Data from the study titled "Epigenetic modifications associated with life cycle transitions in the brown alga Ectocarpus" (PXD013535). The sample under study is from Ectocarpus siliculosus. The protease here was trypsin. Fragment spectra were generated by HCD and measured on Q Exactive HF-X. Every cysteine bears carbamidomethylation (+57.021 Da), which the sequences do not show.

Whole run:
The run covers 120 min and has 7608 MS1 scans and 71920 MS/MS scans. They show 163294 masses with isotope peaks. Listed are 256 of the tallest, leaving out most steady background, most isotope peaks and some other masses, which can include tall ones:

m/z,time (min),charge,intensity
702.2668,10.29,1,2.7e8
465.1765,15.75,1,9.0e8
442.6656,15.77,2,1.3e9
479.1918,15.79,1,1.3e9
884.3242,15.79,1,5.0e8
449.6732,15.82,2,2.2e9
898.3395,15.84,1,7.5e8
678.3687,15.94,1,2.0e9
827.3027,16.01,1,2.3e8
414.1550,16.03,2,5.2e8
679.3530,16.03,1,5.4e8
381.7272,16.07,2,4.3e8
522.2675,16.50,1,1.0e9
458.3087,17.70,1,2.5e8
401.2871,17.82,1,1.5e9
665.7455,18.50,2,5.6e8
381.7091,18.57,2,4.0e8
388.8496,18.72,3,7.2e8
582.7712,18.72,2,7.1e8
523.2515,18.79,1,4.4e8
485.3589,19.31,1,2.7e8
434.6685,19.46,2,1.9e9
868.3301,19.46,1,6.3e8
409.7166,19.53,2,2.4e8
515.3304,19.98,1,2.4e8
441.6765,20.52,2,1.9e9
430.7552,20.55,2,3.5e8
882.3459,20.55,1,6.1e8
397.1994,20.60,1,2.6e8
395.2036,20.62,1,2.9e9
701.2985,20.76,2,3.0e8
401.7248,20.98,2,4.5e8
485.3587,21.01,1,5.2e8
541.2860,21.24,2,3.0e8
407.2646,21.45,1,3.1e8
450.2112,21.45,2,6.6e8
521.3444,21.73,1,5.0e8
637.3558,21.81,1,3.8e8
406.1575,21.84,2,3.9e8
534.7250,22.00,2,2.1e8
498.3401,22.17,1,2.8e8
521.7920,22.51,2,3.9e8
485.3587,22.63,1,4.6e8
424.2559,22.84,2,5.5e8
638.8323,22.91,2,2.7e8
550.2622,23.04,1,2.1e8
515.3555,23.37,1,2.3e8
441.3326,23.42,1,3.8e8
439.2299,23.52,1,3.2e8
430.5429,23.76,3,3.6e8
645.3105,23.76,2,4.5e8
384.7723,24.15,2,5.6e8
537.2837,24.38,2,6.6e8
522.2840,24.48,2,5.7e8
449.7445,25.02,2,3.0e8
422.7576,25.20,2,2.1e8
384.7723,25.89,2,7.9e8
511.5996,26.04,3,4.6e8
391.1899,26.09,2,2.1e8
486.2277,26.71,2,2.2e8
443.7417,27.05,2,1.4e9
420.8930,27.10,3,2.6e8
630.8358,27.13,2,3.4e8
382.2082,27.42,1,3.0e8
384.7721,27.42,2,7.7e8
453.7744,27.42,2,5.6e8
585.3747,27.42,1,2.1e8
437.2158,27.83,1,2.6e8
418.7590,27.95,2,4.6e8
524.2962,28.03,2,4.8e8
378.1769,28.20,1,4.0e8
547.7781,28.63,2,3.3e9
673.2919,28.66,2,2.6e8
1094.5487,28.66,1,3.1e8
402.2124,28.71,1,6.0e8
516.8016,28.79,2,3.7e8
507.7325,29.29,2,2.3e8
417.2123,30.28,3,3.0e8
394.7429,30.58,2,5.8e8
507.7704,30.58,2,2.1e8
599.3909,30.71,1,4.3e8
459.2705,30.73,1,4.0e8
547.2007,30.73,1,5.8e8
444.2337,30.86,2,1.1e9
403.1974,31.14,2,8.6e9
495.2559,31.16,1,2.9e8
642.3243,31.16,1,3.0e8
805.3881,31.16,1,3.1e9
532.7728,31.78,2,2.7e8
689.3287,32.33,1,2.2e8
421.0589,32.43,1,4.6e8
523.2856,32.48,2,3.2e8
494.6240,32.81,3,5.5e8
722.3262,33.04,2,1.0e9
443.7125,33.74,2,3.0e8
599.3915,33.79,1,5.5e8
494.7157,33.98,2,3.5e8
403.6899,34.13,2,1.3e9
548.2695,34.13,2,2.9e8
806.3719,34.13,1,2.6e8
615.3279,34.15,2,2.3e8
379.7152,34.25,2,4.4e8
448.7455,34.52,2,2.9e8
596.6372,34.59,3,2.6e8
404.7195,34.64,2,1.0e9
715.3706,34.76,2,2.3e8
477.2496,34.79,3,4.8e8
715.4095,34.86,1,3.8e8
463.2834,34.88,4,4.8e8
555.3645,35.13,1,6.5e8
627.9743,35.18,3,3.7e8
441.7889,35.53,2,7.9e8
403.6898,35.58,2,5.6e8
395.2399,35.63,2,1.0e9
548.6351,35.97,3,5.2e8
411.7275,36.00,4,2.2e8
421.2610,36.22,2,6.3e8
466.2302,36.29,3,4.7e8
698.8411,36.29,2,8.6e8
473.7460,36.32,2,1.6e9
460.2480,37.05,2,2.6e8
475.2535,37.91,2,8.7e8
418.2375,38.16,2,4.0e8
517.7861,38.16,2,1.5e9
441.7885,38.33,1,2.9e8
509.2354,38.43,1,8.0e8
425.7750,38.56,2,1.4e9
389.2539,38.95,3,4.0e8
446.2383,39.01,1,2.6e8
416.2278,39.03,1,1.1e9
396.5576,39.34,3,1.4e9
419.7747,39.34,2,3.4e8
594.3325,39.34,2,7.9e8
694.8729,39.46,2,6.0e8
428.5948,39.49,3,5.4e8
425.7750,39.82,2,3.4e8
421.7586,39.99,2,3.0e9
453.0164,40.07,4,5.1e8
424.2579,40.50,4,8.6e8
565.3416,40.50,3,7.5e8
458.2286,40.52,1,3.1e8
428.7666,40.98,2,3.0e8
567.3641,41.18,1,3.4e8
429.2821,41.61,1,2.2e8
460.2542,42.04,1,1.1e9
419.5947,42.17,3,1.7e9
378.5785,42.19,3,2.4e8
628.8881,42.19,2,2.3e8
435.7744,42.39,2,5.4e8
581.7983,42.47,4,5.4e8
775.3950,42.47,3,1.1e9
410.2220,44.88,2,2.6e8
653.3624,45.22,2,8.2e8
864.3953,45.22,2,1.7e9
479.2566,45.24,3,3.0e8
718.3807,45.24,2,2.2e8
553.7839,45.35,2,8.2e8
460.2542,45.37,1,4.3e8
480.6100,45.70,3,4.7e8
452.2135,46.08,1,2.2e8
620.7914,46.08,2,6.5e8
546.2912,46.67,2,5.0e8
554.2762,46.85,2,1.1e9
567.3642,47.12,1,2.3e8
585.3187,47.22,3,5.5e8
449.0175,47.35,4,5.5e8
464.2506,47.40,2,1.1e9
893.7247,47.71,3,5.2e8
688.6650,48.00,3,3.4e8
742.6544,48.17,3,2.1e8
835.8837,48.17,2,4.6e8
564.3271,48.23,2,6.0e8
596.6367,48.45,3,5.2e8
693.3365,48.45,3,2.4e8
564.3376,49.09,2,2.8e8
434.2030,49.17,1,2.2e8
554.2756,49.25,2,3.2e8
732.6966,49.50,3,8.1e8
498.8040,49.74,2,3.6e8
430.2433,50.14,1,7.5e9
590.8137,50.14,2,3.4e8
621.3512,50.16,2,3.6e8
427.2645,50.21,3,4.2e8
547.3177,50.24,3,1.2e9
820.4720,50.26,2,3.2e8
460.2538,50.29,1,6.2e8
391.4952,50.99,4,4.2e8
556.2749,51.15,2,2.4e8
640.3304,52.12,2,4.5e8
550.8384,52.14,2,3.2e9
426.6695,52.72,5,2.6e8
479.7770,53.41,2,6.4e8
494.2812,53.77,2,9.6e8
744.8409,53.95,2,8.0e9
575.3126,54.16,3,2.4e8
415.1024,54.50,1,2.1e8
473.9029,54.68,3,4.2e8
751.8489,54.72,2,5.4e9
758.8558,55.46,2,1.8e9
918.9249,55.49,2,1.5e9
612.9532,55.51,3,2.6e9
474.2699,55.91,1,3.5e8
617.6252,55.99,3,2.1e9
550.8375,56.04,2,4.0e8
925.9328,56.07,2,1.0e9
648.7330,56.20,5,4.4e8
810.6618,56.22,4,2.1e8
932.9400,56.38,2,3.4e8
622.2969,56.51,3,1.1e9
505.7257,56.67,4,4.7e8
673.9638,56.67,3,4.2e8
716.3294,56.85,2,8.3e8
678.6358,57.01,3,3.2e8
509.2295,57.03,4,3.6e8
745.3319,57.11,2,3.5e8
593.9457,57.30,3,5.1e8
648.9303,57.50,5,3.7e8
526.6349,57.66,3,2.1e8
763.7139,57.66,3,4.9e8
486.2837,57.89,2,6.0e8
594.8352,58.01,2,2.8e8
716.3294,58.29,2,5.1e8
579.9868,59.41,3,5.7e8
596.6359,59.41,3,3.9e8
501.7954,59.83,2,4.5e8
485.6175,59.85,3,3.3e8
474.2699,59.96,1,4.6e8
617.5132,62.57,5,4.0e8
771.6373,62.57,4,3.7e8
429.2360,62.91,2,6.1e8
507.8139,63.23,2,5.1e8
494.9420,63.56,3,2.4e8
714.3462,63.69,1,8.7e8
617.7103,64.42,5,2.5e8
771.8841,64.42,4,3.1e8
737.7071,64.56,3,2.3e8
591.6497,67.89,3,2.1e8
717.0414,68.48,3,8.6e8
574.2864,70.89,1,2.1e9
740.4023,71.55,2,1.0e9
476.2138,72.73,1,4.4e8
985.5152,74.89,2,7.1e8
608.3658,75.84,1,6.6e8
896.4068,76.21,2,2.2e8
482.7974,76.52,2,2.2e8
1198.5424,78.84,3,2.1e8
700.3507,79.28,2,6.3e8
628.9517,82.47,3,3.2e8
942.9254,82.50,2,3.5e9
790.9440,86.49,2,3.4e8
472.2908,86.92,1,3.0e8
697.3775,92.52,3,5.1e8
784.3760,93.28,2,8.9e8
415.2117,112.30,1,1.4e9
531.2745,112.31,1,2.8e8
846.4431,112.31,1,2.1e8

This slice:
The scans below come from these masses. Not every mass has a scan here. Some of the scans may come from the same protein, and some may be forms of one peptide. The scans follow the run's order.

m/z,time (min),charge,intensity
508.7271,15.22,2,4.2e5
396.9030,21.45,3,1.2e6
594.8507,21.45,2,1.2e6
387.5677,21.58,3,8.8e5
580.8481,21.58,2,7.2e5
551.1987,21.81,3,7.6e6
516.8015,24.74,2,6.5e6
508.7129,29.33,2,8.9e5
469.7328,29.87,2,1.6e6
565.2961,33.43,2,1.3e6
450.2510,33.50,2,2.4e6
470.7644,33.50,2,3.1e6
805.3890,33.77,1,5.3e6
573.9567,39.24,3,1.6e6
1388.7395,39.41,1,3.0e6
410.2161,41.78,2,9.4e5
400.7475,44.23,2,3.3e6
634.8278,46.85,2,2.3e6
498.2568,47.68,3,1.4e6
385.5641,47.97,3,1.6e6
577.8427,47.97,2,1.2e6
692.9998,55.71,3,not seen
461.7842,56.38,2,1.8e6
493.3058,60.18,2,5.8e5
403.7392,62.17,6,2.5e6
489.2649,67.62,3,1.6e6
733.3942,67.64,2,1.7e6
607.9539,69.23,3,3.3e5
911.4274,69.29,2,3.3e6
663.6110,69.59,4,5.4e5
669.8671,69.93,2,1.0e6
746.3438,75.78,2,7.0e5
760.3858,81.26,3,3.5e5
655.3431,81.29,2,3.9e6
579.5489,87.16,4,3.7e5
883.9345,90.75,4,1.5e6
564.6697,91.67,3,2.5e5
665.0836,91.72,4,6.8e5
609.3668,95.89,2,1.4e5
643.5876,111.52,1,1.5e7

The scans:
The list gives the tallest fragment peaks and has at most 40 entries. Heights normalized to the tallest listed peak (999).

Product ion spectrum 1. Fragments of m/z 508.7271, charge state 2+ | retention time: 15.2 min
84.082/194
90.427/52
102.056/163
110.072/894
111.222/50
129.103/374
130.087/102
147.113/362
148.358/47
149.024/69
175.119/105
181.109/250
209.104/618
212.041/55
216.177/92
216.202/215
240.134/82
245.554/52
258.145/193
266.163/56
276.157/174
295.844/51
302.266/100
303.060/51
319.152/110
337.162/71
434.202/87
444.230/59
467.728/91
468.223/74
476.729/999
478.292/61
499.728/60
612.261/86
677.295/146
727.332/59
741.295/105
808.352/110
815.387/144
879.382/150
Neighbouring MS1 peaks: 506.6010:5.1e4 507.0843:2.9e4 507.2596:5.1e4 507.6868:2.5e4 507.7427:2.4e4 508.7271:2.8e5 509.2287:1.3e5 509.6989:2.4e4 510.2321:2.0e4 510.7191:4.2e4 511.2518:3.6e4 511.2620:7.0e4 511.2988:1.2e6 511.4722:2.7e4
Assigned peaks: 147.11 [y(1) +K], 276.16 [y(2) +E], 808.35 [y(6)], 879.38 [y(7) +A], 209.10 [b(2) +HA], 337.16 [b(3) +Q], 612.26 [b(5) +M[Oxidation]Q], 741.30 [b(6) +E], 129.10 [y(1)-18], 130.09 [y(1)-17], 258.15 [y(2)-18], 815.39 [y(7)-64], 319.15 [b(3)-18], 181.11 [a(2)], 476.73 [precursor-64(2+)], 499.73 [precursor-18(2+)], 84.08 [imm K-17], 102.06 [imm E], 110.07 [imm H]
Possible peptides:
1. HAQM[Oxidation]QEEK (0.99)
From: Uncharacterized protein (Esi_0094_0056, D7G915)

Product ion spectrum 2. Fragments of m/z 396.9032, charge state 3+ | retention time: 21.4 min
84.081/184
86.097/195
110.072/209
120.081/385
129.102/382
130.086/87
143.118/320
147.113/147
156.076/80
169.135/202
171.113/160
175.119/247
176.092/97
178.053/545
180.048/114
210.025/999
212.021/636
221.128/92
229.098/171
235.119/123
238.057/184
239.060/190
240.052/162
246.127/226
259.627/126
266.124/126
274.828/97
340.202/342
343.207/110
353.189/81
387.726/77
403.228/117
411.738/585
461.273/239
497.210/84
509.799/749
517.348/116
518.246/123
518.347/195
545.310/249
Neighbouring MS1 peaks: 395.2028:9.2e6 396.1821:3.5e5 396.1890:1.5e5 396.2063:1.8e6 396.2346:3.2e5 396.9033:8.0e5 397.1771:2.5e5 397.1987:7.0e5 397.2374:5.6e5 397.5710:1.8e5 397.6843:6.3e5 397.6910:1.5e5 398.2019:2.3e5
Assigned peaks: 175.12 [y(1) +R], 343.21 [y(6)(2+)], 411.74 [y(7)(2+) +H], 461.27 [y(8)(2+) +V], 509.80 [y(9)(2+) +P], 340.20 [y(9)(3+)], 545.31 [y(10)(2+) +A], 171.11 [b(2) +VA], 403.23 [y(7)-17(2+)], 143.12 [a(2)], 86.10 [imm L/I], 110.07 [imm H]
Possible peptides:
1. VAPVHSGPLRR (0.95)
From: Uncharacterized protein (Esi_0094_0056, D7G915)

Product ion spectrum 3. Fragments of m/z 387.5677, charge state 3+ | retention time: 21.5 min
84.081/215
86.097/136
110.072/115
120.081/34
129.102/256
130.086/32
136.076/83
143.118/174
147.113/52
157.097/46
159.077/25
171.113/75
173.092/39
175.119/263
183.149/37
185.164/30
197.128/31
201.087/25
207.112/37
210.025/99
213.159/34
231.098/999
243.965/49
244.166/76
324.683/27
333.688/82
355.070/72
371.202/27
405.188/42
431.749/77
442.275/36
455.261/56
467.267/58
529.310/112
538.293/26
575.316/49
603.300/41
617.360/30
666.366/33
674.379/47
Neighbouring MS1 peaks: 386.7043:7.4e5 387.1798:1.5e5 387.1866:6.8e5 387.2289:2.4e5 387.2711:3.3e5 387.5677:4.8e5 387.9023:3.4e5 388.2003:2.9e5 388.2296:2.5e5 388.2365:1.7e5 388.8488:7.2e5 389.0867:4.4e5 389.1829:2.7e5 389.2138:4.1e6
Assigned peaks: 175.12 [y(1) +R], 442.28 [y(4) +GPL], 529.31 [y(5) +S], 666.37 [y(6) +H], 333.69 [y(6)(2+)], 431.75 [y(8)(2+) +PV], 467.27 [y(9)(2+) +A], 324.68 [y(6)-18(2+)], 84.08 [imm K-17], 86.10 [imm L/I], 110.07 [imm H]
Possible peptides:
1. KVAPVHSGPLR (0.99)
From: Uncharacterized protein (Esi_0094_0056, D7G915)

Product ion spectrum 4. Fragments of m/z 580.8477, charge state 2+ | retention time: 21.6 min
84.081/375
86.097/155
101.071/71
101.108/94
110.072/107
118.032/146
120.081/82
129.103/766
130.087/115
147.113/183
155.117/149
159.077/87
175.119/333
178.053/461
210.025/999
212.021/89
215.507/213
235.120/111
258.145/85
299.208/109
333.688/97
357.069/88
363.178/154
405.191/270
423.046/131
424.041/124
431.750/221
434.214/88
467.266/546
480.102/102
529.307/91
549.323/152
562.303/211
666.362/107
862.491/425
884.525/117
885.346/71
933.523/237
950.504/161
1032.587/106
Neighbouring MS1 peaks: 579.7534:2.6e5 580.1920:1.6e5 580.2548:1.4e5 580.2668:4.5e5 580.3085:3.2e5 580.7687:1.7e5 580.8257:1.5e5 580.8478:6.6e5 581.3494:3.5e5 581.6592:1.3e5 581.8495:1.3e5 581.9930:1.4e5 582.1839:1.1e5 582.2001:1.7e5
The same neutral mass as scan 3, at another charge and at about the same time. Shared peaks include scan 3's y(1), y(5), y(6), y(6)(2+), y(8)(2+) and y(9)(2+).
Assigned peaks: 175.12 [y(1) +R], 529.31 [y(5)], 666.36 [y(6) +H], 333.69 [y(6)(2+)], 862.49 [y(8) +PV], 431.75 [y(8)(2+)], 933.52 [y(9) +A], 467.27 [y(9)(2+)], 1032.59 [y(10) +V], 299.21 [b(3) +KVA], 101.11 [a(1)], 84.08 [imm K-17], 86.10 [imm L/I], 110.07 [imm H]
Possible peptides:
1. KVAPVHSGPLR (0.99)
From: Uncharacterized protein (Esi_0094_0056, D7G915)

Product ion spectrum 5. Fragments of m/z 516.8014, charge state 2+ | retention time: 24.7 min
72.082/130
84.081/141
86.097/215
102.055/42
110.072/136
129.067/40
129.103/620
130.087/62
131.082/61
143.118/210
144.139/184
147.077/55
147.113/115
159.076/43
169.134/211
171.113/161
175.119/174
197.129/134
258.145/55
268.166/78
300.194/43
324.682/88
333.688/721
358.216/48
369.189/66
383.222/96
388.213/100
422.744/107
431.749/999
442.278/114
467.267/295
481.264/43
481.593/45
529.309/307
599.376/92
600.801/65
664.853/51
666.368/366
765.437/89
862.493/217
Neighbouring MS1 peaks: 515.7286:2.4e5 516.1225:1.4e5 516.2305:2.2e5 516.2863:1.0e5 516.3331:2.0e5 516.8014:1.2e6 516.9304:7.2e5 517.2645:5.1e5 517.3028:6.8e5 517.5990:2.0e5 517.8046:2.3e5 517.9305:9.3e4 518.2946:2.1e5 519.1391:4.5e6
Relative to scan 4, the neutral mass is about 128.09 Da lighter. Shared peaks include that scan's y(1), y(5), y(6), y(6)(2+), y(8), y(8)(2+) and y(9)(2+). Shifted by that mass: scan 4's b(3) to 171.11 (b(2) here).
Assigned peaks: 175.12 [y(1) +R], 442.28 [y(4) +GPL], 529.31 [y(5) +S], 666.37 [y(6) +H], 333.69 [y(6)(2+)], 765.44 [y(7) +V], 383.22 [y(7)(2+)], 862.49 [y(8) +P], 431.75 [y(8)(2+)], 467.27 [y(9)(2+) +A], 171.11 [b(2) +VA], 268.17 [b(3) +P], 422.74 [y(8)-18(2+)], 143.12 [a(2)], 169.13 [int PV-28], 197.13 [int PV], 72.08 [imm V], 86.10 [imm L/I], 110.07 [imm H]
Possible peptides:
1. VAPVHSGPLR (0.99)
From: Uncharacterized protein (Esi_0094_0056, D7G915)

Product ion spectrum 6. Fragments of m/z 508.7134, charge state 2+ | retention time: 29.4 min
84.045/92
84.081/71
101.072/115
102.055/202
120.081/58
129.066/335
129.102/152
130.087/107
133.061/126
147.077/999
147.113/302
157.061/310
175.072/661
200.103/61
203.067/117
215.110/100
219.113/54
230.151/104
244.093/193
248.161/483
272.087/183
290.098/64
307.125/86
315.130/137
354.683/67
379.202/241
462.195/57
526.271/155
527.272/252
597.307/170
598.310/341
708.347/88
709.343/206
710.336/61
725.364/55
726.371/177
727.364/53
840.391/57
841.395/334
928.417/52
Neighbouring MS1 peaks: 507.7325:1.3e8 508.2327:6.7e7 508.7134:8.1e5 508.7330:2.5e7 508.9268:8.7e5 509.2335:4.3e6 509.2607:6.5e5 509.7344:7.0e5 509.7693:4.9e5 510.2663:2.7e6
Assigned peaks: nothing assigned
Possible peptides: no confident match
Seems to contain ions of: SSDQAFMTK [z=2] - 147.11 [y(1)], 175.07 [b(2)], 248.16 [y(2)], 290.10 [b(3)], 379.20 [y(3)], 526.27 [y(4)], 597.31 [y(5)], 725.36 [y(6)], 840.39 [y(7)]

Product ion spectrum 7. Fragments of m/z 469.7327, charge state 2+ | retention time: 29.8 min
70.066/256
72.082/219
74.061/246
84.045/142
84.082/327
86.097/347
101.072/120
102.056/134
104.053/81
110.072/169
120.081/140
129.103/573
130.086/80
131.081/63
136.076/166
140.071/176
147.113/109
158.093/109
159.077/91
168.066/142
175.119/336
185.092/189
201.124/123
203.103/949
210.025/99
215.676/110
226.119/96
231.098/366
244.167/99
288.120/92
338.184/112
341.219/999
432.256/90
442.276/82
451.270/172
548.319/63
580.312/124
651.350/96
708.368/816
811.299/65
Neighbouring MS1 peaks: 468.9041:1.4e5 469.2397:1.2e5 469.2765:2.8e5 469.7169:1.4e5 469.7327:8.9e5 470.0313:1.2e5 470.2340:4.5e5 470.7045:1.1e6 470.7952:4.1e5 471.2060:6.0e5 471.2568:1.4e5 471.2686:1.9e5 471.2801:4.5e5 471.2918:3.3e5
Assigned peaks: 175.12 [y(1) +R], 338.18 [y(2) +Y], 451.27 [y(3) +L], 580.31 [y(4) +E], 651.35 [y(5) +A], 708.37 [y(6) +G], 231.10 [b(2) +TE], 288.12 [b(3) +G], 158.09 [y(1)-17], 74.06 [a(1)], 203.10 [a(2)], 84.05 [imm E-18], 86.10 [imm L/I], 102.06 [imm E], 136.08 [imm Y]
Possible peptides:
1. TEGAELYR (0.99)
From: Uncharacterized protein (Esi_0254_0007, D8LJE8)

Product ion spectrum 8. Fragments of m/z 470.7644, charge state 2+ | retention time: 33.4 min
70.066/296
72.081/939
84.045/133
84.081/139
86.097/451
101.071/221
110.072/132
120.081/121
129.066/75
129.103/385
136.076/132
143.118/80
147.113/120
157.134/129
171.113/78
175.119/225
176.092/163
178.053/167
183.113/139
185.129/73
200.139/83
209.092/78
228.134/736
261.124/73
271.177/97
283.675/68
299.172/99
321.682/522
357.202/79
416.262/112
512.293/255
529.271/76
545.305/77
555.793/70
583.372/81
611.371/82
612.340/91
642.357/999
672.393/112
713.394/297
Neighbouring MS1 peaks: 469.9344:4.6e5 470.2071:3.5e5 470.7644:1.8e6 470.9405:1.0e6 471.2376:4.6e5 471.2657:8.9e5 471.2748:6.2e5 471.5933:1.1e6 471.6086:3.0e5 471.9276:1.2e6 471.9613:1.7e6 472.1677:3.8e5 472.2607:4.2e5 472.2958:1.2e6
Assigned peaks: 175.12 [y(1) +R], 416.26 [y(3) +LQ], 545.31 [y(4) +E], 642.36 [y(5) +P], 321.68 [y(5)(2+)], 713.39 [y(6) +A], 357.20 [y(6)(2+)], 129.07 [b(2) +AG], 228.13 [b(3) +V], 299.17 [b(4) +A], 101.07 [a(2)], 200.14 [a(3)], 271.18 [a(4)], 143.12 [int VA-28], 171.11 [int VA], 70.07 [imm P], 72.08 [imm V], 84.05 [imm E-18], 86.10 [imm L/I]
Possible peptides:
1. AGVAPELQR (0.99)
From: Ubiquitin family protein, expressed (Esi_0211_0010, D7FR67)

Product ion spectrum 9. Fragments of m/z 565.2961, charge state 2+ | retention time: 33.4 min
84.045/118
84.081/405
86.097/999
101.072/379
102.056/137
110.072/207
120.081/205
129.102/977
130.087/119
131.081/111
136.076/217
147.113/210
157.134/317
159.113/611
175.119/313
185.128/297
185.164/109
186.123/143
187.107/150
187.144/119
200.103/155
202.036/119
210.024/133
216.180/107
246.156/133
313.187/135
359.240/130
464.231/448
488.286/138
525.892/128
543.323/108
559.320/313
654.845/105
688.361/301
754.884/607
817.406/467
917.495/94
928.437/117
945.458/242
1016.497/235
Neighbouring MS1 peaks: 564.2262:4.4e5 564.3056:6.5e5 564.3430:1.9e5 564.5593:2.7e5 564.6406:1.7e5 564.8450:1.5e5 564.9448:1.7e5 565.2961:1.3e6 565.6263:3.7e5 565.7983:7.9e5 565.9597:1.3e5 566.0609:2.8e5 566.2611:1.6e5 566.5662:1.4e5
Assigned peaks: 175.12 [y(1) +R], 246.16 [y(2) +A], 359.24 [y(3) +L], 488.29 [y(4) +E], 559.32 [y(5) +A], 688.36 [y(6) +E], 817.41 [y(7) +E], 945.46 [y(8) +Q], 1016.50 [y(9) +A], 185.13 [b(2) +IA], 313.19 [b(3) +Q], 928.44 [y(8)-17], 464.23 [y(8)-18(2+)], 157.13 [a(2)], 200.10 [int AQ], 84.05 [imm E-18], 86.10 [imm L/I], 101.07 [imm Q], 102.06 [imm E]
Possible peptides:
1. IAQEEAELAR (0.99)
From: Uncharacterized protein (Esi_0026_0095, D8LJL6)

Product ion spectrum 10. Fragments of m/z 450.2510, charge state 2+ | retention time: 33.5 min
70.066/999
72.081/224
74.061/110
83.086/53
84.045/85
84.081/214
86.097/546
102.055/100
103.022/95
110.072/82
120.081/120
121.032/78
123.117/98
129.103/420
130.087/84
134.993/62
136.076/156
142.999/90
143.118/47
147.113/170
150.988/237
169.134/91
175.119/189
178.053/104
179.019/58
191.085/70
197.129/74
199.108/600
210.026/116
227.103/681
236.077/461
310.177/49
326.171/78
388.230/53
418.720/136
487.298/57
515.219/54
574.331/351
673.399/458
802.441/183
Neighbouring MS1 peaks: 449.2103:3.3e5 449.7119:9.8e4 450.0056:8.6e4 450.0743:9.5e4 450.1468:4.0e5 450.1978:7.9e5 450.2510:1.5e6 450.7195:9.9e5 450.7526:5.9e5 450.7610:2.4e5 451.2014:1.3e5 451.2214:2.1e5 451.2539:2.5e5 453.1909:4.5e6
Assigned peaks: 175.12 [y(1) +R], 388.23 [y(3) +NV], 487.30 [y(4) +V], 574.33 [y(5) +S], 673.40 [y(6) +V], 802.44 [y(7) +E], 227.10 [b(2) +PE], 326.17 [b(3) +V], 199.11 [a(2)], 70.07 [imm P], 72.08 [imm V], 84.05 [imm E-18], 102.06 [imm E]
Possible peptides:
1. PEVSVNVR (0.99)
From: Ubiquitin family protein, expressed (Esi_0211_0010, D7FR67)

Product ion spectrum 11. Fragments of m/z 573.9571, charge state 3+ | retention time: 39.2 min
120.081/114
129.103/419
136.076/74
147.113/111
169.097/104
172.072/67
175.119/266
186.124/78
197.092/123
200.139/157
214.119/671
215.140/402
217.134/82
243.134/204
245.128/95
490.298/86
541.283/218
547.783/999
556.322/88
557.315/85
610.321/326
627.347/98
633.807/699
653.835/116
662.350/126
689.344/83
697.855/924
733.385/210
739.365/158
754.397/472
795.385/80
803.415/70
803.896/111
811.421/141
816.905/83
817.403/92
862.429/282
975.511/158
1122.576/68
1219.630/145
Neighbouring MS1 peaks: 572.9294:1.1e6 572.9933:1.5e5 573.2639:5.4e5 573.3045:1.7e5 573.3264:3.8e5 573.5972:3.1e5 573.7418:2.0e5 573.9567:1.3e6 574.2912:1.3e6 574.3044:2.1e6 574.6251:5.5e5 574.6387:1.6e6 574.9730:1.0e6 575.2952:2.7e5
Assigned peaks: 147.11 [y(1) +K], 490.30 [y(5)], 662.35 [y(7) +GD], 733.39 [y(8) +A], 862.43 [y(9) +E], 975.51 [y(10) +L], 1122.58 [y(11) +F], 1219.63 [y(12) +P], 610.32 [y(12)(2+)], 653.84 [y(13)(2+) +S], 739.37 [y(15)(2+) +GN], 803.90 [y(16)(2+) +E], 243.13 [b(2) +IE], 129.10 [y(1)-18], 200.14 [y(2)-18], 795.39 [y(16)-17(2+)], 215.14 [a(2)], 120.08 [imm F]
Possible peptides:
1. IEGNSPFLEAGDKGSAK (0.99)
From: Uncharacterized protein (Esi_0059_0126, D8LQA5)

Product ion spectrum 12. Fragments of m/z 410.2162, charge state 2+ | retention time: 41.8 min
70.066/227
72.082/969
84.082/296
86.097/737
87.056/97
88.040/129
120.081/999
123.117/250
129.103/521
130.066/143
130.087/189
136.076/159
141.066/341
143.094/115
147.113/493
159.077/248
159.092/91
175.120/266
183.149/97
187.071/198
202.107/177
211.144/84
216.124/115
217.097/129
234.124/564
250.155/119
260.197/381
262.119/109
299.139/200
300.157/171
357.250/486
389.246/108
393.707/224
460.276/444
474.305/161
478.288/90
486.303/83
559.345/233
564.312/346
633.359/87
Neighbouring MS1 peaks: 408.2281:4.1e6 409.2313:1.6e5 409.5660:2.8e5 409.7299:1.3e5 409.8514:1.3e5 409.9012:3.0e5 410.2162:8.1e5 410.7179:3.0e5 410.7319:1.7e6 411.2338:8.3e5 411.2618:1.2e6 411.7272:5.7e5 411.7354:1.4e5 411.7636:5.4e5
Assigned peaks: 147.11 [y(1) +K], 260.20 [y(2) +L], 357.25 [y(3) +P], 633.36 [y(5) +FE], 187.07 [b(2) +AD], 129.10 [y(1)-18], 130.09 [y(1)-17], 159.08 [a(2)], 70.07 [imm P], 84.08 [imm K-17], 86.10 [imm L/I], 88.04 [imm D], 120.08 [imm F]
Possible peptides:
1. ADFEPLK (0.45)
From: Uncharacterized protein (Esi_0094_0056, D7G915), if the peptide is right

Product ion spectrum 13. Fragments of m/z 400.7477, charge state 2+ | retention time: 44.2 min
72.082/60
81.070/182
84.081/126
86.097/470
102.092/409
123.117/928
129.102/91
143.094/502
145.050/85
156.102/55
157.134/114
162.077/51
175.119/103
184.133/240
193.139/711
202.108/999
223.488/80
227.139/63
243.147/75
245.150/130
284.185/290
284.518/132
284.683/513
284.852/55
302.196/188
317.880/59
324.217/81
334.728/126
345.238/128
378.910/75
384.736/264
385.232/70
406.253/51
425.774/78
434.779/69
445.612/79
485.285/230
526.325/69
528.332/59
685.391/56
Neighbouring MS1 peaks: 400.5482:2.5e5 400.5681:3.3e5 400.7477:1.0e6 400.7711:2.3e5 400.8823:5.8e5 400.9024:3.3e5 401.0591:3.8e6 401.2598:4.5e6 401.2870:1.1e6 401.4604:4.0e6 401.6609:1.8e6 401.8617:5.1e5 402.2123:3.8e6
Assigned peaks: 129.10 [y(1)-18], 157.13 [a(2)], 84.08 [imm K-17], 86.10 [imm L/I]
Possible peptides:
1. LADLGLAK (0.60)
From: Uncharacterized protein (Esi_0094_0056, D7G915), if the peptide is right

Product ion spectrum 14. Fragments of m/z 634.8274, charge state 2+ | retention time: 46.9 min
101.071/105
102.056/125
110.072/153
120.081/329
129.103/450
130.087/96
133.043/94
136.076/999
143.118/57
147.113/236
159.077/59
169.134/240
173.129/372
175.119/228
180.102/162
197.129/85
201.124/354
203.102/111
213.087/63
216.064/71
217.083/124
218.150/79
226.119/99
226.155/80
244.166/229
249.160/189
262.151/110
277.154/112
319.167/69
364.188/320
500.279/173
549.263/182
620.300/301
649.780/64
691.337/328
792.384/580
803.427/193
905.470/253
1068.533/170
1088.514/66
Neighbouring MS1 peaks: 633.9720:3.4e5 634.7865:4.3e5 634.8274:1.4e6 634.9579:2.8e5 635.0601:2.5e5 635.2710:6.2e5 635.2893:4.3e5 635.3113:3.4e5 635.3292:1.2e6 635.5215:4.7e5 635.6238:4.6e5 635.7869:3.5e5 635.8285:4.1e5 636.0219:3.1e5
Assigned peaks: 175.12 [y(1) +R], 262.15 [y(2) +S], 549.26 [y(5) +SAE], 620.30 [y(6) +A], 691.34 [y(7) +A], 792.38 [y(8) +T], 905.47 [y(9) +L], 1068.53 [y(10) +Y], 201.12 [b(2) +SL], 364.19 [b(3) +Y], 173.13 [a(2)], 159.08 [int AS], 217.08 [int ES], 249.16 [int LY-28], 277.15 [int LY], 102.06 [imm E], 136.08 [imm Y]
Possible peptides:
1. SLYLTAASAESR (0.99)
From: Uncharacterized protein (Esi_0094_0056, D7G915)

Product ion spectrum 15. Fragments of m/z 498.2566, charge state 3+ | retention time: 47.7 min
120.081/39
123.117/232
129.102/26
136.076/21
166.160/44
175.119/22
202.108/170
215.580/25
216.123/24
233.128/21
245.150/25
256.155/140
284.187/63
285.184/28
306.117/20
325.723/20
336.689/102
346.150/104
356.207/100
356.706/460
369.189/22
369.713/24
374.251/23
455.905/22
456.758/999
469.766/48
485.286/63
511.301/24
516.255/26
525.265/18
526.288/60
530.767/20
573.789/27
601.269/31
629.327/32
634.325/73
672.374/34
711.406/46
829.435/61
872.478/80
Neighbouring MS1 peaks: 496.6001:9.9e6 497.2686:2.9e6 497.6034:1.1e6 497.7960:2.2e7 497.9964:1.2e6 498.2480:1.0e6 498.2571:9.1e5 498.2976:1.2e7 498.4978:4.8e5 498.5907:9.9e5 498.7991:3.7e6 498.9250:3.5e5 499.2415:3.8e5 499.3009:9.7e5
Assigned peaks: 175.12 [y(1) +R], 526.29 [y(8)(2+)], 634.33 [y(10)(2+) +SE], 120.08 [imm F], 136.08 [imm Y]
Possible peptides:
1. AGPSEPYVVFDRR (0.90)
From: DUF1995 domain-containing protein (Esi_0006_0071, D8LQF1)

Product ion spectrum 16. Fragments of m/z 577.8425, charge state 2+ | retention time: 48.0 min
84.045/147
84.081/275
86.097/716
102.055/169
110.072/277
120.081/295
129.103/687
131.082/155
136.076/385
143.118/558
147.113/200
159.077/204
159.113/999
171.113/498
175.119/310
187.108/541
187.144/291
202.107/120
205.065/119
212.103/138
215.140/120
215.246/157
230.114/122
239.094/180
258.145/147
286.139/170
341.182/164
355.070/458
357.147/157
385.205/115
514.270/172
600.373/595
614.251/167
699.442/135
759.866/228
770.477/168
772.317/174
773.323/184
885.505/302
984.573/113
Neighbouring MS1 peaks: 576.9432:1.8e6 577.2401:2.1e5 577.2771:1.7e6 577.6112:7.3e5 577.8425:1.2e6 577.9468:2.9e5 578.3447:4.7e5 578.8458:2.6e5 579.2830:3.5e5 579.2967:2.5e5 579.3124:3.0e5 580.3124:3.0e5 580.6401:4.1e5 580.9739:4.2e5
Assigned peaks: 147.11 [y(1) +K], 600.37 [y(5)], 699.44 [y(6) +V], 770.48 [y(7) +A], 885.51 [y(8) +D], 984.57 [y(9) +V], 171.11 [b(2) +GL], 385.21 [b(4) +VD], 129.10 [y(1)-18], 143.12 [a(2)], 286.14 [int VDA], 341.18 [int PDK], 84.08 [imm K-17], 86.10 [imm L/I]
Possible peptides:
1. GLVDAVPDKLK (0.99)
From: Uncharacterized protein (Esi_0254_0007, D8LJE8)

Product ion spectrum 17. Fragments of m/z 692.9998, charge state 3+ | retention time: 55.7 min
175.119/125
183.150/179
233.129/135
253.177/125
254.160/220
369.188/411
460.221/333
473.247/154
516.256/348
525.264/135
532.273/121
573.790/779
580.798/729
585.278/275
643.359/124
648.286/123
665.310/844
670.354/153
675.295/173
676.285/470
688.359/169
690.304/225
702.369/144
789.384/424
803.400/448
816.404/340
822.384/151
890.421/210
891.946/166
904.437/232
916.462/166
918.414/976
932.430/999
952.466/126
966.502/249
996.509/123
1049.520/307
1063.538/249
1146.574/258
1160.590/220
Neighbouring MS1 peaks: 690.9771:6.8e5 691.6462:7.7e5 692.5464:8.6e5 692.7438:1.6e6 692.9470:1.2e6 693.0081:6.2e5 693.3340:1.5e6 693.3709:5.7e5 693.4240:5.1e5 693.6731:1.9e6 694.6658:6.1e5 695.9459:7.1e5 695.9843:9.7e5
Assigned peaks: nothing assigned
Possible peptides: unknown

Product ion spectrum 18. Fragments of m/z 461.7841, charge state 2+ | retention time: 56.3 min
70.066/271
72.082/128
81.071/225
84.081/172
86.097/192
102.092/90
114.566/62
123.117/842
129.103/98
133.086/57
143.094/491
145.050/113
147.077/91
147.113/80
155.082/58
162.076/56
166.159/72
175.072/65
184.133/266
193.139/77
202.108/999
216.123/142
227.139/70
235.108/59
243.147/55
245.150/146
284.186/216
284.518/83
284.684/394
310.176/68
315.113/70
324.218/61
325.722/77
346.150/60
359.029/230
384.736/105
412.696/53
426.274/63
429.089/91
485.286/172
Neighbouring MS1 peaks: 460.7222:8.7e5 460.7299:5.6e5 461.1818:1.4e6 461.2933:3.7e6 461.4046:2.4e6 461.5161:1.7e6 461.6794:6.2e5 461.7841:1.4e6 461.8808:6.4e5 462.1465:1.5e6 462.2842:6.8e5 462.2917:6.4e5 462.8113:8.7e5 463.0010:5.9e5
Assigned peaks: 147.11 [y(1) +K], 310.18 [y(2) +Y], 175.07 [b(2) +SS], 129.10 [y(1)-18], 147.08 [a(2)], 72.08 [imm V], 84.08 [imm K-17], 86.10 [imm L/I]
Possible peptides:
1. SSVLLLYK (0.90)
From: Uncharacterized protein (Esi_0094_0056, D7G915)

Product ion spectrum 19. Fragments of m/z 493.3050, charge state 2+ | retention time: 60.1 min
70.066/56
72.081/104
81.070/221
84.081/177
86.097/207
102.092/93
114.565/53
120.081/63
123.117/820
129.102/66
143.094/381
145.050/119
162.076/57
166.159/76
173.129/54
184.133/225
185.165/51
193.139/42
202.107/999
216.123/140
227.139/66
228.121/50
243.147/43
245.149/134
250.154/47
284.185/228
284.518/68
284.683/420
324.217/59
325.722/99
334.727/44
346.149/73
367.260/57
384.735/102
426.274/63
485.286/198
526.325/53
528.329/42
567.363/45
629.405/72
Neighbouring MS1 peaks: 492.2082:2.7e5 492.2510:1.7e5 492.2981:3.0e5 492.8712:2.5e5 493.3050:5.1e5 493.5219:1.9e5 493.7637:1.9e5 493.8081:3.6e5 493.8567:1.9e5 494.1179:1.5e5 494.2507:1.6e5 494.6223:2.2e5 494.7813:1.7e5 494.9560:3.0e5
Assigned peaks: 629.41 [y(5)], 129.10 [a(2)], 72.08 [imm V], 86.10 [imm L/I]
Possible peptides:
1. VGTVLELVR (0.60)
From: DUF1995 domain-containing protein (Esi_0006_0071, D8LQF1), if the peptide is right

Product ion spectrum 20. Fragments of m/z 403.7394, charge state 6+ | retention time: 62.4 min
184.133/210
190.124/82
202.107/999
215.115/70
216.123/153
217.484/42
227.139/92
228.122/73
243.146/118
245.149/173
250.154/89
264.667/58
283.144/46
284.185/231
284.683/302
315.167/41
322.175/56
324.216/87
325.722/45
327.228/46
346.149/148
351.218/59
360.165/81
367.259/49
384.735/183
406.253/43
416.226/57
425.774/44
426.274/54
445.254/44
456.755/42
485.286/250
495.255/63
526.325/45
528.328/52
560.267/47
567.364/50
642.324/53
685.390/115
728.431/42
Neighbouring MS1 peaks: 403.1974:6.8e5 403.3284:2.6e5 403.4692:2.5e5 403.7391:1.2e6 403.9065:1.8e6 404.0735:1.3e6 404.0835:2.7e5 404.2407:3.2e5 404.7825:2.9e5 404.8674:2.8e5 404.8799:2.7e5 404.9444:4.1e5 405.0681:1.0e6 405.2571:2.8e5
Assigned peaks: nothing assigned
Possible peptides: none found

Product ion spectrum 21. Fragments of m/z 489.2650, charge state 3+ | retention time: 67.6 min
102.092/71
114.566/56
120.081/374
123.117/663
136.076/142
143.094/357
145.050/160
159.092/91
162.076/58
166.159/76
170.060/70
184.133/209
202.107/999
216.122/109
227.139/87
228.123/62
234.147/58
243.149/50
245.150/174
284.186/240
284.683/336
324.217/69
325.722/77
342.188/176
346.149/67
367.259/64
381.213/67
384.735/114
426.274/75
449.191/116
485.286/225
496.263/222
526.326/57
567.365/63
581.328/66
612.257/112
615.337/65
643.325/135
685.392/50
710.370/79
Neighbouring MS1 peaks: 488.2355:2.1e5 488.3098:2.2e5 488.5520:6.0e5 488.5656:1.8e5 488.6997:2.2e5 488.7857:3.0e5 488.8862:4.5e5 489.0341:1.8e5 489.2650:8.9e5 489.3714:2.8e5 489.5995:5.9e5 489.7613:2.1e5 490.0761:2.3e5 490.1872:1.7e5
Assigned peaks: 234.15 [y(2) +SK], 381.21 [y(3) +F], 581.33 [y(5) +SL], 710.37 [y(6) +E], 342.19 [b(3) +RAN], 496.26 [b(5) +PG], 643.33 [b(6) +F], 615.34 [a(6)], 120.08 [imm F]
Possible peptides:
1. RANPGFLESLFSK (0.99)
From: Uncharacterized protein (Esi_0094_0056, D7G915)

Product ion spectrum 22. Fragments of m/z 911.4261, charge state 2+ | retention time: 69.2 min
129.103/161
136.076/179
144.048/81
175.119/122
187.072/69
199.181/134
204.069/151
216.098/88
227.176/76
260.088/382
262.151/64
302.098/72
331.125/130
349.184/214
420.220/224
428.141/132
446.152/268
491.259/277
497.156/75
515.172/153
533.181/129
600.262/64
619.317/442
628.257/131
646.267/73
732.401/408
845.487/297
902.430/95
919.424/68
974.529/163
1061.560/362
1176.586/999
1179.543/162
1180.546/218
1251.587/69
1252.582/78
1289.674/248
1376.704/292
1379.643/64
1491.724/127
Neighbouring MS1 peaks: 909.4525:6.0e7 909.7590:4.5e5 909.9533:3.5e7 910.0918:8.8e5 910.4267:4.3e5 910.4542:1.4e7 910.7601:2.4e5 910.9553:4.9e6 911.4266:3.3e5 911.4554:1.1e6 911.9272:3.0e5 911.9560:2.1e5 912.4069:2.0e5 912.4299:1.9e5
Assigned peaks: 175.12 [y(1) +R], 262.15 [y(2) +S], 349.18 [y(3) +S], 420.22 [y(4) +A], 491.26 [y(5) +A], 619.32 [y(6) +Q], 732.40 [y(7) +I], 845.49 [y(8) +I], 974.53 [y(9) +E], 1061.56 [y(10) +S], 1176.59 [y(11) +D], 1289.67 [y(12) +I], 1376.70 [y(13) +S], 1491.72 [y(14) +D], 260.09 [b(3) +SGD], 331.13 [b(4) +A], 446.15 [b(5) +D], 533.18 [b(6) +S], 646.27 [b(7) +I], 428.14 [b(5)-18], 515.17 [b(6)-18], 628.26 [b(7)-18], 902.43 [precursor-18(2+)], 187.07 [int DA], 199.18 [int II-28], 227.18 [int II], 302.10 [int DAD]
Possible peptides:
1. SGDADSIDSEIIQAASSR (0.99)
From: Uncharacterized protein (Esi_0094_0056, D7G915)

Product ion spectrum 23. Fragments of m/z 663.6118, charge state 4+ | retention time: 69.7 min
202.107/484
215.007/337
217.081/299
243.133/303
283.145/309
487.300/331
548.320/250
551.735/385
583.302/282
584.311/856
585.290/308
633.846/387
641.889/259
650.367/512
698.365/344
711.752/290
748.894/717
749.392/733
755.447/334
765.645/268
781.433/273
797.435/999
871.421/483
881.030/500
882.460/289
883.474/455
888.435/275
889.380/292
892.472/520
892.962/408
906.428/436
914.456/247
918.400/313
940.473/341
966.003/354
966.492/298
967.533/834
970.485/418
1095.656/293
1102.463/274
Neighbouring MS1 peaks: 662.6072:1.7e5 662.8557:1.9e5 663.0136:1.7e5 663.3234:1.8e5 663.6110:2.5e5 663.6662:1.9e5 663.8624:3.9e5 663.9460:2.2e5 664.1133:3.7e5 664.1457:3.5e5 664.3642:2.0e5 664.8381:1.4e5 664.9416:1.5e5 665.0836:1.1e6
Assigned peaks: nothing assigned
Possible peptides: not identified

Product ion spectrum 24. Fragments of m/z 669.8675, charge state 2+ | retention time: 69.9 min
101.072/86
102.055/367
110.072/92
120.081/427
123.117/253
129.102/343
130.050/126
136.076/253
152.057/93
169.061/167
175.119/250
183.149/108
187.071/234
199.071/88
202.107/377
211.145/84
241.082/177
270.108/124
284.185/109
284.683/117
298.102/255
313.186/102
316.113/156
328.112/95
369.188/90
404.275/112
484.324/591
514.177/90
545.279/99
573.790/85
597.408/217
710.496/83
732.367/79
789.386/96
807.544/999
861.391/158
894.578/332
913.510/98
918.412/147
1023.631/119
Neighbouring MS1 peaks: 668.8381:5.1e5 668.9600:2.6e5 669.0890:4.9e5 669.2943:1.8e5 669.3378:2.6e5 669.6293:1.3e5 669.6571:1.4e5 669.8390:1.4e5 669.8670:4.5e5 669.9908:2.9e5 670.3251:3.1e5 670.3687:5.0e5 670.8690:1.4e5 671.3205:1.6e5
Assigned peaks: 175.12 [y(1) +R], 484.32 [y(4) +PVL], 597.41 [y(5) +L], 710.50 [y(6) +I], 807.54 [y(7) +P], 404.28 [y(7)(2+)], 894.58 [y(8) +S], 187.07 [b(2) +EG], 316.11 [b(3) +E], 169.06 [b(2)-18], 298.10 [b(3)-18], 514.18 [b(5)-18], 102.06 [a(1)], 183.15 [int PI-28], 211.15 [int PI]
Possible peptides:
1. EGEESPILPVLR (0.99)
From: Uncharacterized protein (Esi_0059_0126, D8LQA5)

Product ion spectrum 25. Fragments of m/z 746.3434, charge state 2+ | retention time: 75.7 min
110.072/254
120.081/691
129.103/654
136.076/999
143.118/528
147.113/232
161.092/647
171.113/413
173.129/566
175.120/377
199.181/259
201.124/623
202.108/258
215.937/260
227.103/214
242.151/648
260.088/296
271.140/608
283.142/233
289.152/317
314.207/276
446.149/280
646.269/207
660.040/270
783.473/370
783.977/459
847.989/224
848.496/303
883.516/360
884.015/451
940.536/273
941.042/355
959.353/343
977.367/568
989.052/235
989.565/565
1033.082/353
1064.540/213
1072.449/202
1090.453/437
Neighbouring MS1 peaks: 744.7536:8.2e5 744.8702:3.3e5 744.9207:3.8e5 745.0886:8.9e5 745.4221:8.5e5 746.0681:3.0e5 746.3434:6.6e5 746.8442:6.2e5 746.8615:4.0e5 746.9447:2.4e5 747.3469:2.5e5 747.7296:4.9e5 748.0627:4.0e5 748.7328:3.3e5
Relative to scan 22, the neutral mass is about 330.17 Da lighter. Shared peaks include scan 22's b(3), b(5) and b(7). Moved by the same mass: that scan's y(5) to 161.09 (y(2) here), y(6) to 289.15 (y(3) here).
Assigned peaks: 161.09 [y(2) +AA], 289.15 [y(3) +Q], 260.09 [b(3) +SGD], 446.15 [b(5) +AD], 646.27 [b(7) +SI], 977.37 [b(10) +DSE], 1090.45 [b(11) +I], 271.14 [y(3)-18], 959.35 [b(10)-18], 1072.45 [b(11)-18]
Possible peptides:
1. SGDADSIDSEIIQAA (0.99)
From: Uncharacterized protein (Esi_0094_0056, D7G915)

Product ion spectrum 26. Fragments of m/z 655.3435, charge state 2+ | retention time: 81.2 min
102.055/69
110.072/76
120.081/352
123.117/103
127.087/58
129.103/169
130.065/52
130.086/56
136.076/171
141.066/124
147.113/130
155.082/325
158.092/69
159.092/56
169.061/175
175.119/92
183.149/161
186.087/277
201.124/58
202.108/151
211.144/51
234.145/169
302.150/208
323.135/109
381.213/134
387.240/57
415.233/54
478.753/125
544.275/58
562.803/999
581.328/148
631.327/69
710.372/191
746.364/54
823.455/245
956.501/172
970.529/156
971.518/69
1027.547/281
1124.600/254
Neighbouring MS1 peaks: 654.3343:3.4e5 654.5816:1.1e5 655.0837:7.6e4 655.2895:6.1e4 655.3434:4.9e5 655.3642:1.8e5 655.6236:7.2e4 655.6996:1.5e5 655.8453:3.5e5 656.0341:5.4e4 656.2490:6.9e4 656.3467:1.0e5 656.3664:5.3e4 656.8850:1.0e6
Against scan 21, this peptide measures about 156.10 Da lighter. Shared peaks include scan 21's y(2), y(3), y(5) and y(6). Moved by the same mass: that scan's b(3) to 186.09 (b(2) here).
Assigned peaks: 147.11 [y(1) +K], 234.15 [y(2) +S], 381.21 [y(3) +F], 581.33 [y(5) +SL], 710.37 [y(6) +E], 823.46 [y(7) +L], 970.53 [y(8) +F], 1027.55 [y(9) +G], 1124.60 [y(10) +P], 562.80 [y(10)(2+)], 186.09 [b(2) +AN], 129.10 [y(1)-18], 130.09 [y(1)-17], 169.06 [b(2)-17], 323.14 [b(4)-17], 158.09 [a(2)], 127.09 [int PG-28], 155.08 [int PG], 201.12 [int SL], 302.15 [int PGF], 415.23 [int PGFL], 544.28 [int PGFLE], 102.06 [imm E], 120.08 [imm F]
Possible peptides:
1. ANPGFLESLFSK (0.99)
From: Uncharacterized protein (Esi_0094_0056, D7G915)

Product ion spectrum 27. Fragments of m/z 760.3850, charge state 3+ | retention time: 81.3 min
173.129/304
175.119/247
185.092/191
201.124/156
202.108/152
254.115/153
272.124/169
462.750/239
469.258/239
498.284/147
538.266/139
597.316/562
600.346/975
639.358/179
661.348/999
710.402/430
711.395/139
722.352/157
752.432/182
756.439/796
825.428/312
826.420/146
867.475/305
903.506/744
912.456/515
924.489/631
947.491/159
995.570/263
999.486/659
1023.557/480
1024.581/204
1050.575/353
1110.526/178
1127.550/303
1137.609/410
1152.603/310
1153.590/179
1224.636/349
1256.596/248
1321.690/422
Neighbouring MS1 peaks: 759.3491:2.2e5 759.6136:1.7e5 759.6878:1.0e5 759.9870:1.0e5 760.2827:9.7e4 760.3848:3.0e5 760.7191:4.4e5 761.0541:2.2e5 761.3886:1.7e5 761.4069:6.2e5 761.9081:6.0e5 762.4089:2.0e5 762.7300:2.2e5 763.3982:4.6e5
Assigned peaks: 175.12 [y(1) +R], 469.26 [y(3) +FF], 597.32 [y(5) +GA], 710.40 [y(6) +L], 825.43 [y(7) +D], 912.46 [y(8) +S], 999.49 [y(9) +S], 1127.55 [y(10) +Q], 1256.60 [y(11) +E], 639.36 [b(7)], 752.43 [b(8) +L], 867.48 [b(9) +D], 924.49 [b(10) +G], 462.75 [b(10)(2+)], 1023.56 [b(11) +V], 1152.60 [b(12) +E], 1110.53 [y(10)-17], 995.57 [a(11)], 173.13 [int SL-28], 185.09 [int PS], 201.12 [int SL], 272.12 [int DGV]
Possible peptides:
1. AGGRPSLLDGVEQSSDLGAFFR (0.99)
From: DUF676 domain-containing protein (Esi_0004_0153, D8LMF3)

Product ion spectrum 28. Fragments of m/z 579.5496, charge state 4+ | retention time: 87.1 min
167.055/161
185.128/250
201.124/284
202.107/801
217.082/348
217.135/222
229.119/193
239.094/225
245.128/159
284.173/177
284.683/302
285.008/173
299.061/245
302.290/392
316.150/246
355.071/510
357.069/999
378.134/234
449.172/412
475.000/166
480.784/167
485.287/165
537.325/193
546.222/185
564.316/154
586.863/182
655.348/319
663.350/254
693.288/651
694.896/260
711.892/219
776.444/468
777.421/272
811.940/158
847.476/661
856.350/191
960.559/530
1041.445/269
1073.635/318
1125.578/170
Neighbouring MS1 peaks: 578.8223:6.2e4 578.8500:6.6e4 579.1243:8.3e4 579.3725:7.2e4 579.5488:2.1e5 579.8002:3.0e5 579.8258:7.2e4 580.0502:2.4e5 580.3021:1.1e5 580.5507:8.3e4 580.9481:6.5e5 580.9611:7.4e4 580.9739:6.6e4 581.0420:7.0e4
Assigned peaks: 284.17 [y(2) +HK], 663.35 [y(5) +EHL], 776.44 [y(6) +L], 847.48 [y(7) +A], 960.56 [y(8) +L], 480.78 [y(8)(2+)], 1073.64 [y(9) +L], 537.33 [y(9)(2+)], 586.86 [y(10)(2+) +V], 694.90 [y(12)(2+) +SE], 811.94 [y(14)(2+) +YA], 378.13 [b(3) +TEM[Oxidation]], 449.17 [b(4) +A], 546.22 [b(5) +P], 693.29 [b(6) +F], 856.35 [b(7) +Y], 185.13 [int LA], 201.12 [int EV-28], 217.08 [int SE], 217.14 [int PF-28], 229.12 [int EV], 245.13 [int PF], 316.15 [int SEV]
Possible peptides:
1. TEM[Oxidation]APFYASEVLLALEHLHK (0.99)
From: Uncharacterized protein (Esi_0094_0056, D7G915)

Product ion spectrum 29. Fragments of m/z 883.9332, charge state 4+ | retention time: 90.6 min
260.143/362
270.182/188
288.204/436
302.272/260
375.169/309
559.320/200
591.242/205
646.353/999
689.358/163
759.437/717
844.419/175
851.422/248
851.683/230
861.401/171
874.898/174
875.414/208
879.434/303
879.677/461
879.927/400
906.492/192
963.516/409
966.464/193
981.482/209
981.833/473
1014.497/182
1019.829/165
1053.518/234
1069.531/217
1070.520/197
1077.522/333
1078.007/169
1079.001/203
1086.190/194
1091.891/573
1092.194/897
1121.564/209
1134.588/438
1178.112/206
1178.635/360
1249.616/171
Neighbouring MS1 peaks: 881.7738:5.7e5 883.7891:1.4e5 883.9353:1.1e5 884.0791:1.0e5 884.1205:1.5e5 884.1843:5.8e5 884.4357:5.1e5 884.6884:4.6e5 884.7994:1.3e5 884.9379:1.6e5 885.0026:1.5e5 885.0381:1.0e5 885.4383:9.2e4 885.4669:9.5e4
Assigned peaks: nothing assigned
Possible peptides: not identified

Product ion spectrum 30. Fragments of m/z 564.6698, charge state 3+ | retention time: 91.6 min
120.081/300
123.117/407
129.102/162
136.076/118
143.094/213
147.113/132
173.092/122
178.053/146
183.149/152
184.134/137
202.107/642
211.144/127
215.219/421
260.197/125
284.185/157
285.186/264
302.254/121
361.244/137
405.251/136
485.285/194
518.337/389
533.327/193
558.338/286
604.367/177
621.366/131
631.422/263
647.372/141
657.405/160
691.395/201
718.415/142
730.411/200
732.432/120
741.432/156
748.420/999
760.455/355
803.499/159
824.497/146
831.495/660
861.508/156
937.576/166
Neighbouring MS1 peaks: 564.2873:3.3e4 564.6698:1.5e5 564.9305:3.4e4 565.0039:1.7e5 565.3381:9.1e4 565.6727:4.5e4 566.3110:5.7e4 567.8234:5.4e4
Assigned peaks: 147.11 [y(1) +K], 260.20 [y(2) +I], 361.24 [y(3) +T], 533.33 [y(5) +AT], 604.37 [y(6) +A], 691.40 [y(7) +S], 748.42 [y(8) +G], 861.51 [y(9) +L], 741.43 [y(15)(2+)], 211.14 [b(2) +LP], 405.25 [b(4) +PP], 518.34 [b(5) +L], 631.42 [b(6) +L], 760.46 [b(7) +E], 831.50 [b(8) +A], 129.10 [y(1)-18], 730.41 [y(8)-18], 732.43 [y(15)-18(2+)], 183.15 [a(2)], 803.50 [a(8)], 173.09 [int AT], 647.37 [int PPPLLE]
Possible peptides:
1. LPPPLLEALGSAATTIK (0.98)
From: Uncharacterized protein (Esi_0059_0126, D8LQA5)

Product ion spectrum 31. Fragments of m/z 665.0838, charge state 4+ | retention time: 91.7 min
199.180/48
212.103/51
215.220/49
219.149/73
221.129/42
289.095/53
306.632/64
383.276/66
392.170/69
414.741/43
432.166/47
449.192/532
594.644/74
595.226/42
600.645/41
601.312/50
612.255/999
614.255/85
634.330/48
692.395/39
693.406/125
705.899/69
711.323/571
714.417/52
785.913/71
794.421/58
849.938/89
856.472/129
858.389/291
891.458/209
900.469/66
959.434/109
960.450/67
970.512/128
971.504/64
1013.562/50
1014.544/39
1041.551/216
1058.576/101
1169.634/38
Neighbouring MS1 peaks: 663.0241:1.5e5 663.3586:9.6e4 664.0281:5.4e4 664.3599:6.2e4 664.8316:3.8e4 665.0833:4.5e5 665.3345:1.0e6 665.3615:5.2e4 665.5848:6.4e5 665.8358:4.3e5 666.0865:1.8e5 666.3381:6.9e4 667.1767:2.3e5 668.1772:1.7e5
Assigned peaks: nothing assigned
Possible peptides: not identified

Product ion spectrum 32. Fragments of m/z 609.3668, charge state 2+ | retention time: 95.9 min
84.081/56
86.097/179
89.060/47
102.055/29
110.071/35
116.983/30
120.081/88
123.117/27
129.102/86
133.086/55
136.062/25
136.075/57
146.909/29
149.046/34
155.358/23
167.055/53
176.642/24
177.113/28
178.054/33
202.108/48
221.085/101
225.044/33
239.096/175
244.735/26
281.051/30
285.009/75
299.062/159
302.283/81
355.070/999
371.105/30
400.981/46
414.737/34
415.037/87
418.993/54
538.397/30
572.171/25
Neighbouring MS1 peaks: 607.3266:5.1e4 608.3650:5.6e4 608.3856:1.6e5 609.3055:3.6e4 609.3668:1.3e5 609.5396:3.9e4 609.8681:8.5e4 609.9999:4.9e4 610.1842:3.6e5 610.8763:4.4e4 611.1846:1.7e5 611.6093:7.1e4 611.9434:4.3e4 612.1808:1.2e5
Assigned peaks: nothing assigned
Possible peptides: unassigned

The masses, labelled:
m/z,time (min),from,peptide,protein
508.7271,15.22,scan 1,HAQM[Oxidation]QEEK,Uncharacterized protein (D7G915)
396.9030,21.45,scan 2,VAPVHSGPLRR,Uncharacterized protein (D7G915)
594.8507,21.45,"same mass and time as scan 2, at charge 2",VAPVHSGPLRR,Uncharacterized protein (D7G915)
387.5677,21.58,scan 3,KVAPVHSGPLR,Uncharacterized protein (D7G915)
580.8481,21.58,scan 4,KVAPVHSGPLR,Uncharacterized protein (D7G915)
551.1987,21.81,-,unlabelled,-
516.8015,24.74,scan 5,VAPVHSGPLR,Uncharacterized protein (D7G915)
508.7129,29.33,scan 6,unlabelled,-
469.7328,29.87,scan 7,TEGAELYR,Uncharacterized protein (D8LJE8)
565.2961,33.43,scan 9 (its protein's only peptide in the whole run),IAQEEAELAR,Uncharacterized protein (D8LJL6) (rests on one peptide)
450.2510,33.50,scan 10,PEVSVNVR,"Ubiquitin family protein, expressed (D7FR67)"
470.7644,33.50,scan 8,AGVAPELQR,"Ubiquitin family protein, expressed (D7FR67)"
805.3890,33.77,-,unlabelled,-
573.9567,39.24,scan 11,IEGNSPFLEAGDKGSAK,Uncharacterized protein (D8LQA5)
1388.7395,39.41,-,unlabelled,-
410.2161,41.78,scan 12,ADFEPLK (only a guess),"Uncharacterized protein (D7G915), if the peptide is right"
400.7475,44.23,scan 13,LADLGLAK (uncertain),"Uncharacterized protein (D7G915), if the peptide is right"
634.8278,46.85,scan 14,SLYLTAASAESR,Uncharacterized protein (D7G915)
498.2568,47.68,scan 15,AGPSEPYVVFDRR,DUF1995 domain-containing protein (D8LQF1)
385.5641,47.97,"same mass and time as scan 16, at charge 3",GLVDAVPDKLK,Uncharacterized protein (D8LJE8)
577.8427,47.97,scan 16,GLVDAVPDKLK,Uncharacterized protein (D8LJE8)
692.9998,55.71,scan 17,unlabelled,-
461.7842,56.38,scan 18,SSVLLLYK,Uncharacterized protein (D7G915)
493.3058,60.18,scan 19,VGTVLELVR (uncertain),"DUF1995 domain-containing protein (D8LQF1), if the peptide is right"
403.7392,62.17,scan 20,unlabelled,-
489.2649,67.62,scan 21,RANPGFLESLFSK,Uncharacterized protein (D7G915)
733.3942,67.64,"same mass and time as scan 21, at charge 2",RANPGFLESLFSK,Uncharacterized protein (D7G915)
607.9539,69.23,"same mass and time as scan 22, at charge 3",SGDADSIDSEIIQAASSR,Uncharacterized protein (D7G915)
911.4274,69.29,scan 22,SGDADSIDSEIIQAASSR,Uncharacterized protein (D7G915)
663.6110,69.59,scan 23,unlabelled,-
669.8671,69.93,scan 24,EGEESPILPVLR,Uncharacterized protein (D8LQA5)
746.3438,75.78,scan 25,SGDADSIDSEIIQAA,Uncharacterized protein (D7G915)
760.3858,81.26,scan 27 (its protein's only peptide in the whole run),AGGRPSLLDGVEQSSDLGAFFR,DUF676 domain-containing protein (D8LMF3) (rests on one peptide)
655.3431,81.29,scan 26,ANPGFLESLFSK,Uncharacterized protein (D7G915)
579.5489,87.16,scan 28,TEM[Oxidation]APFYASEVLLALEHLHK,Uncharacterized protein (D7G915)
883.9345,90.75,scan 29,unlabelled,-
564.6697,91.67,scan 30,LPPPLLEALGSAATTIK,Uncharacterized protein (D8LQA5)
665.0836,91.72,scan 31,unlabelled,-
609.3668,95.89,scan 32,unlabelled,-
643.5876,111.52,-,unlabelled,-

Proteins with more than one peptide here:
- Scans 1, 2, 3, 4, 5, 14, 18, 21, 22, 25, 26 and 28: 11 peptides of Uncharacterized protein (Esi_0094_0056, D7G915). These scans cover residues 13-20, 26-37, 52-59, 64-94, 149-160 and 292-311 of its 537 residues. Scans 12 and 13 may belong here too.
- Scans 7 and 16: 2 peptides of Uncharacterized protein (Esi_0254_0007, D8LJE8). These scans cover residues 60-70 and 86-93 of its 333 residues.
- Scans 8 and 10: 2 peptides of Ubiquitin family protein, expressed (Esi_0211_0010, D7FR67). These scans cover residues 2-9 and 37-45 of its 564 residues.
- Scans 11, 24 and 30: 3 peptides of Uncharacterized protein (Esi_0059_0126, D8LQA5). These scans cover residues 31-59 and 84-100 of its 157 residues.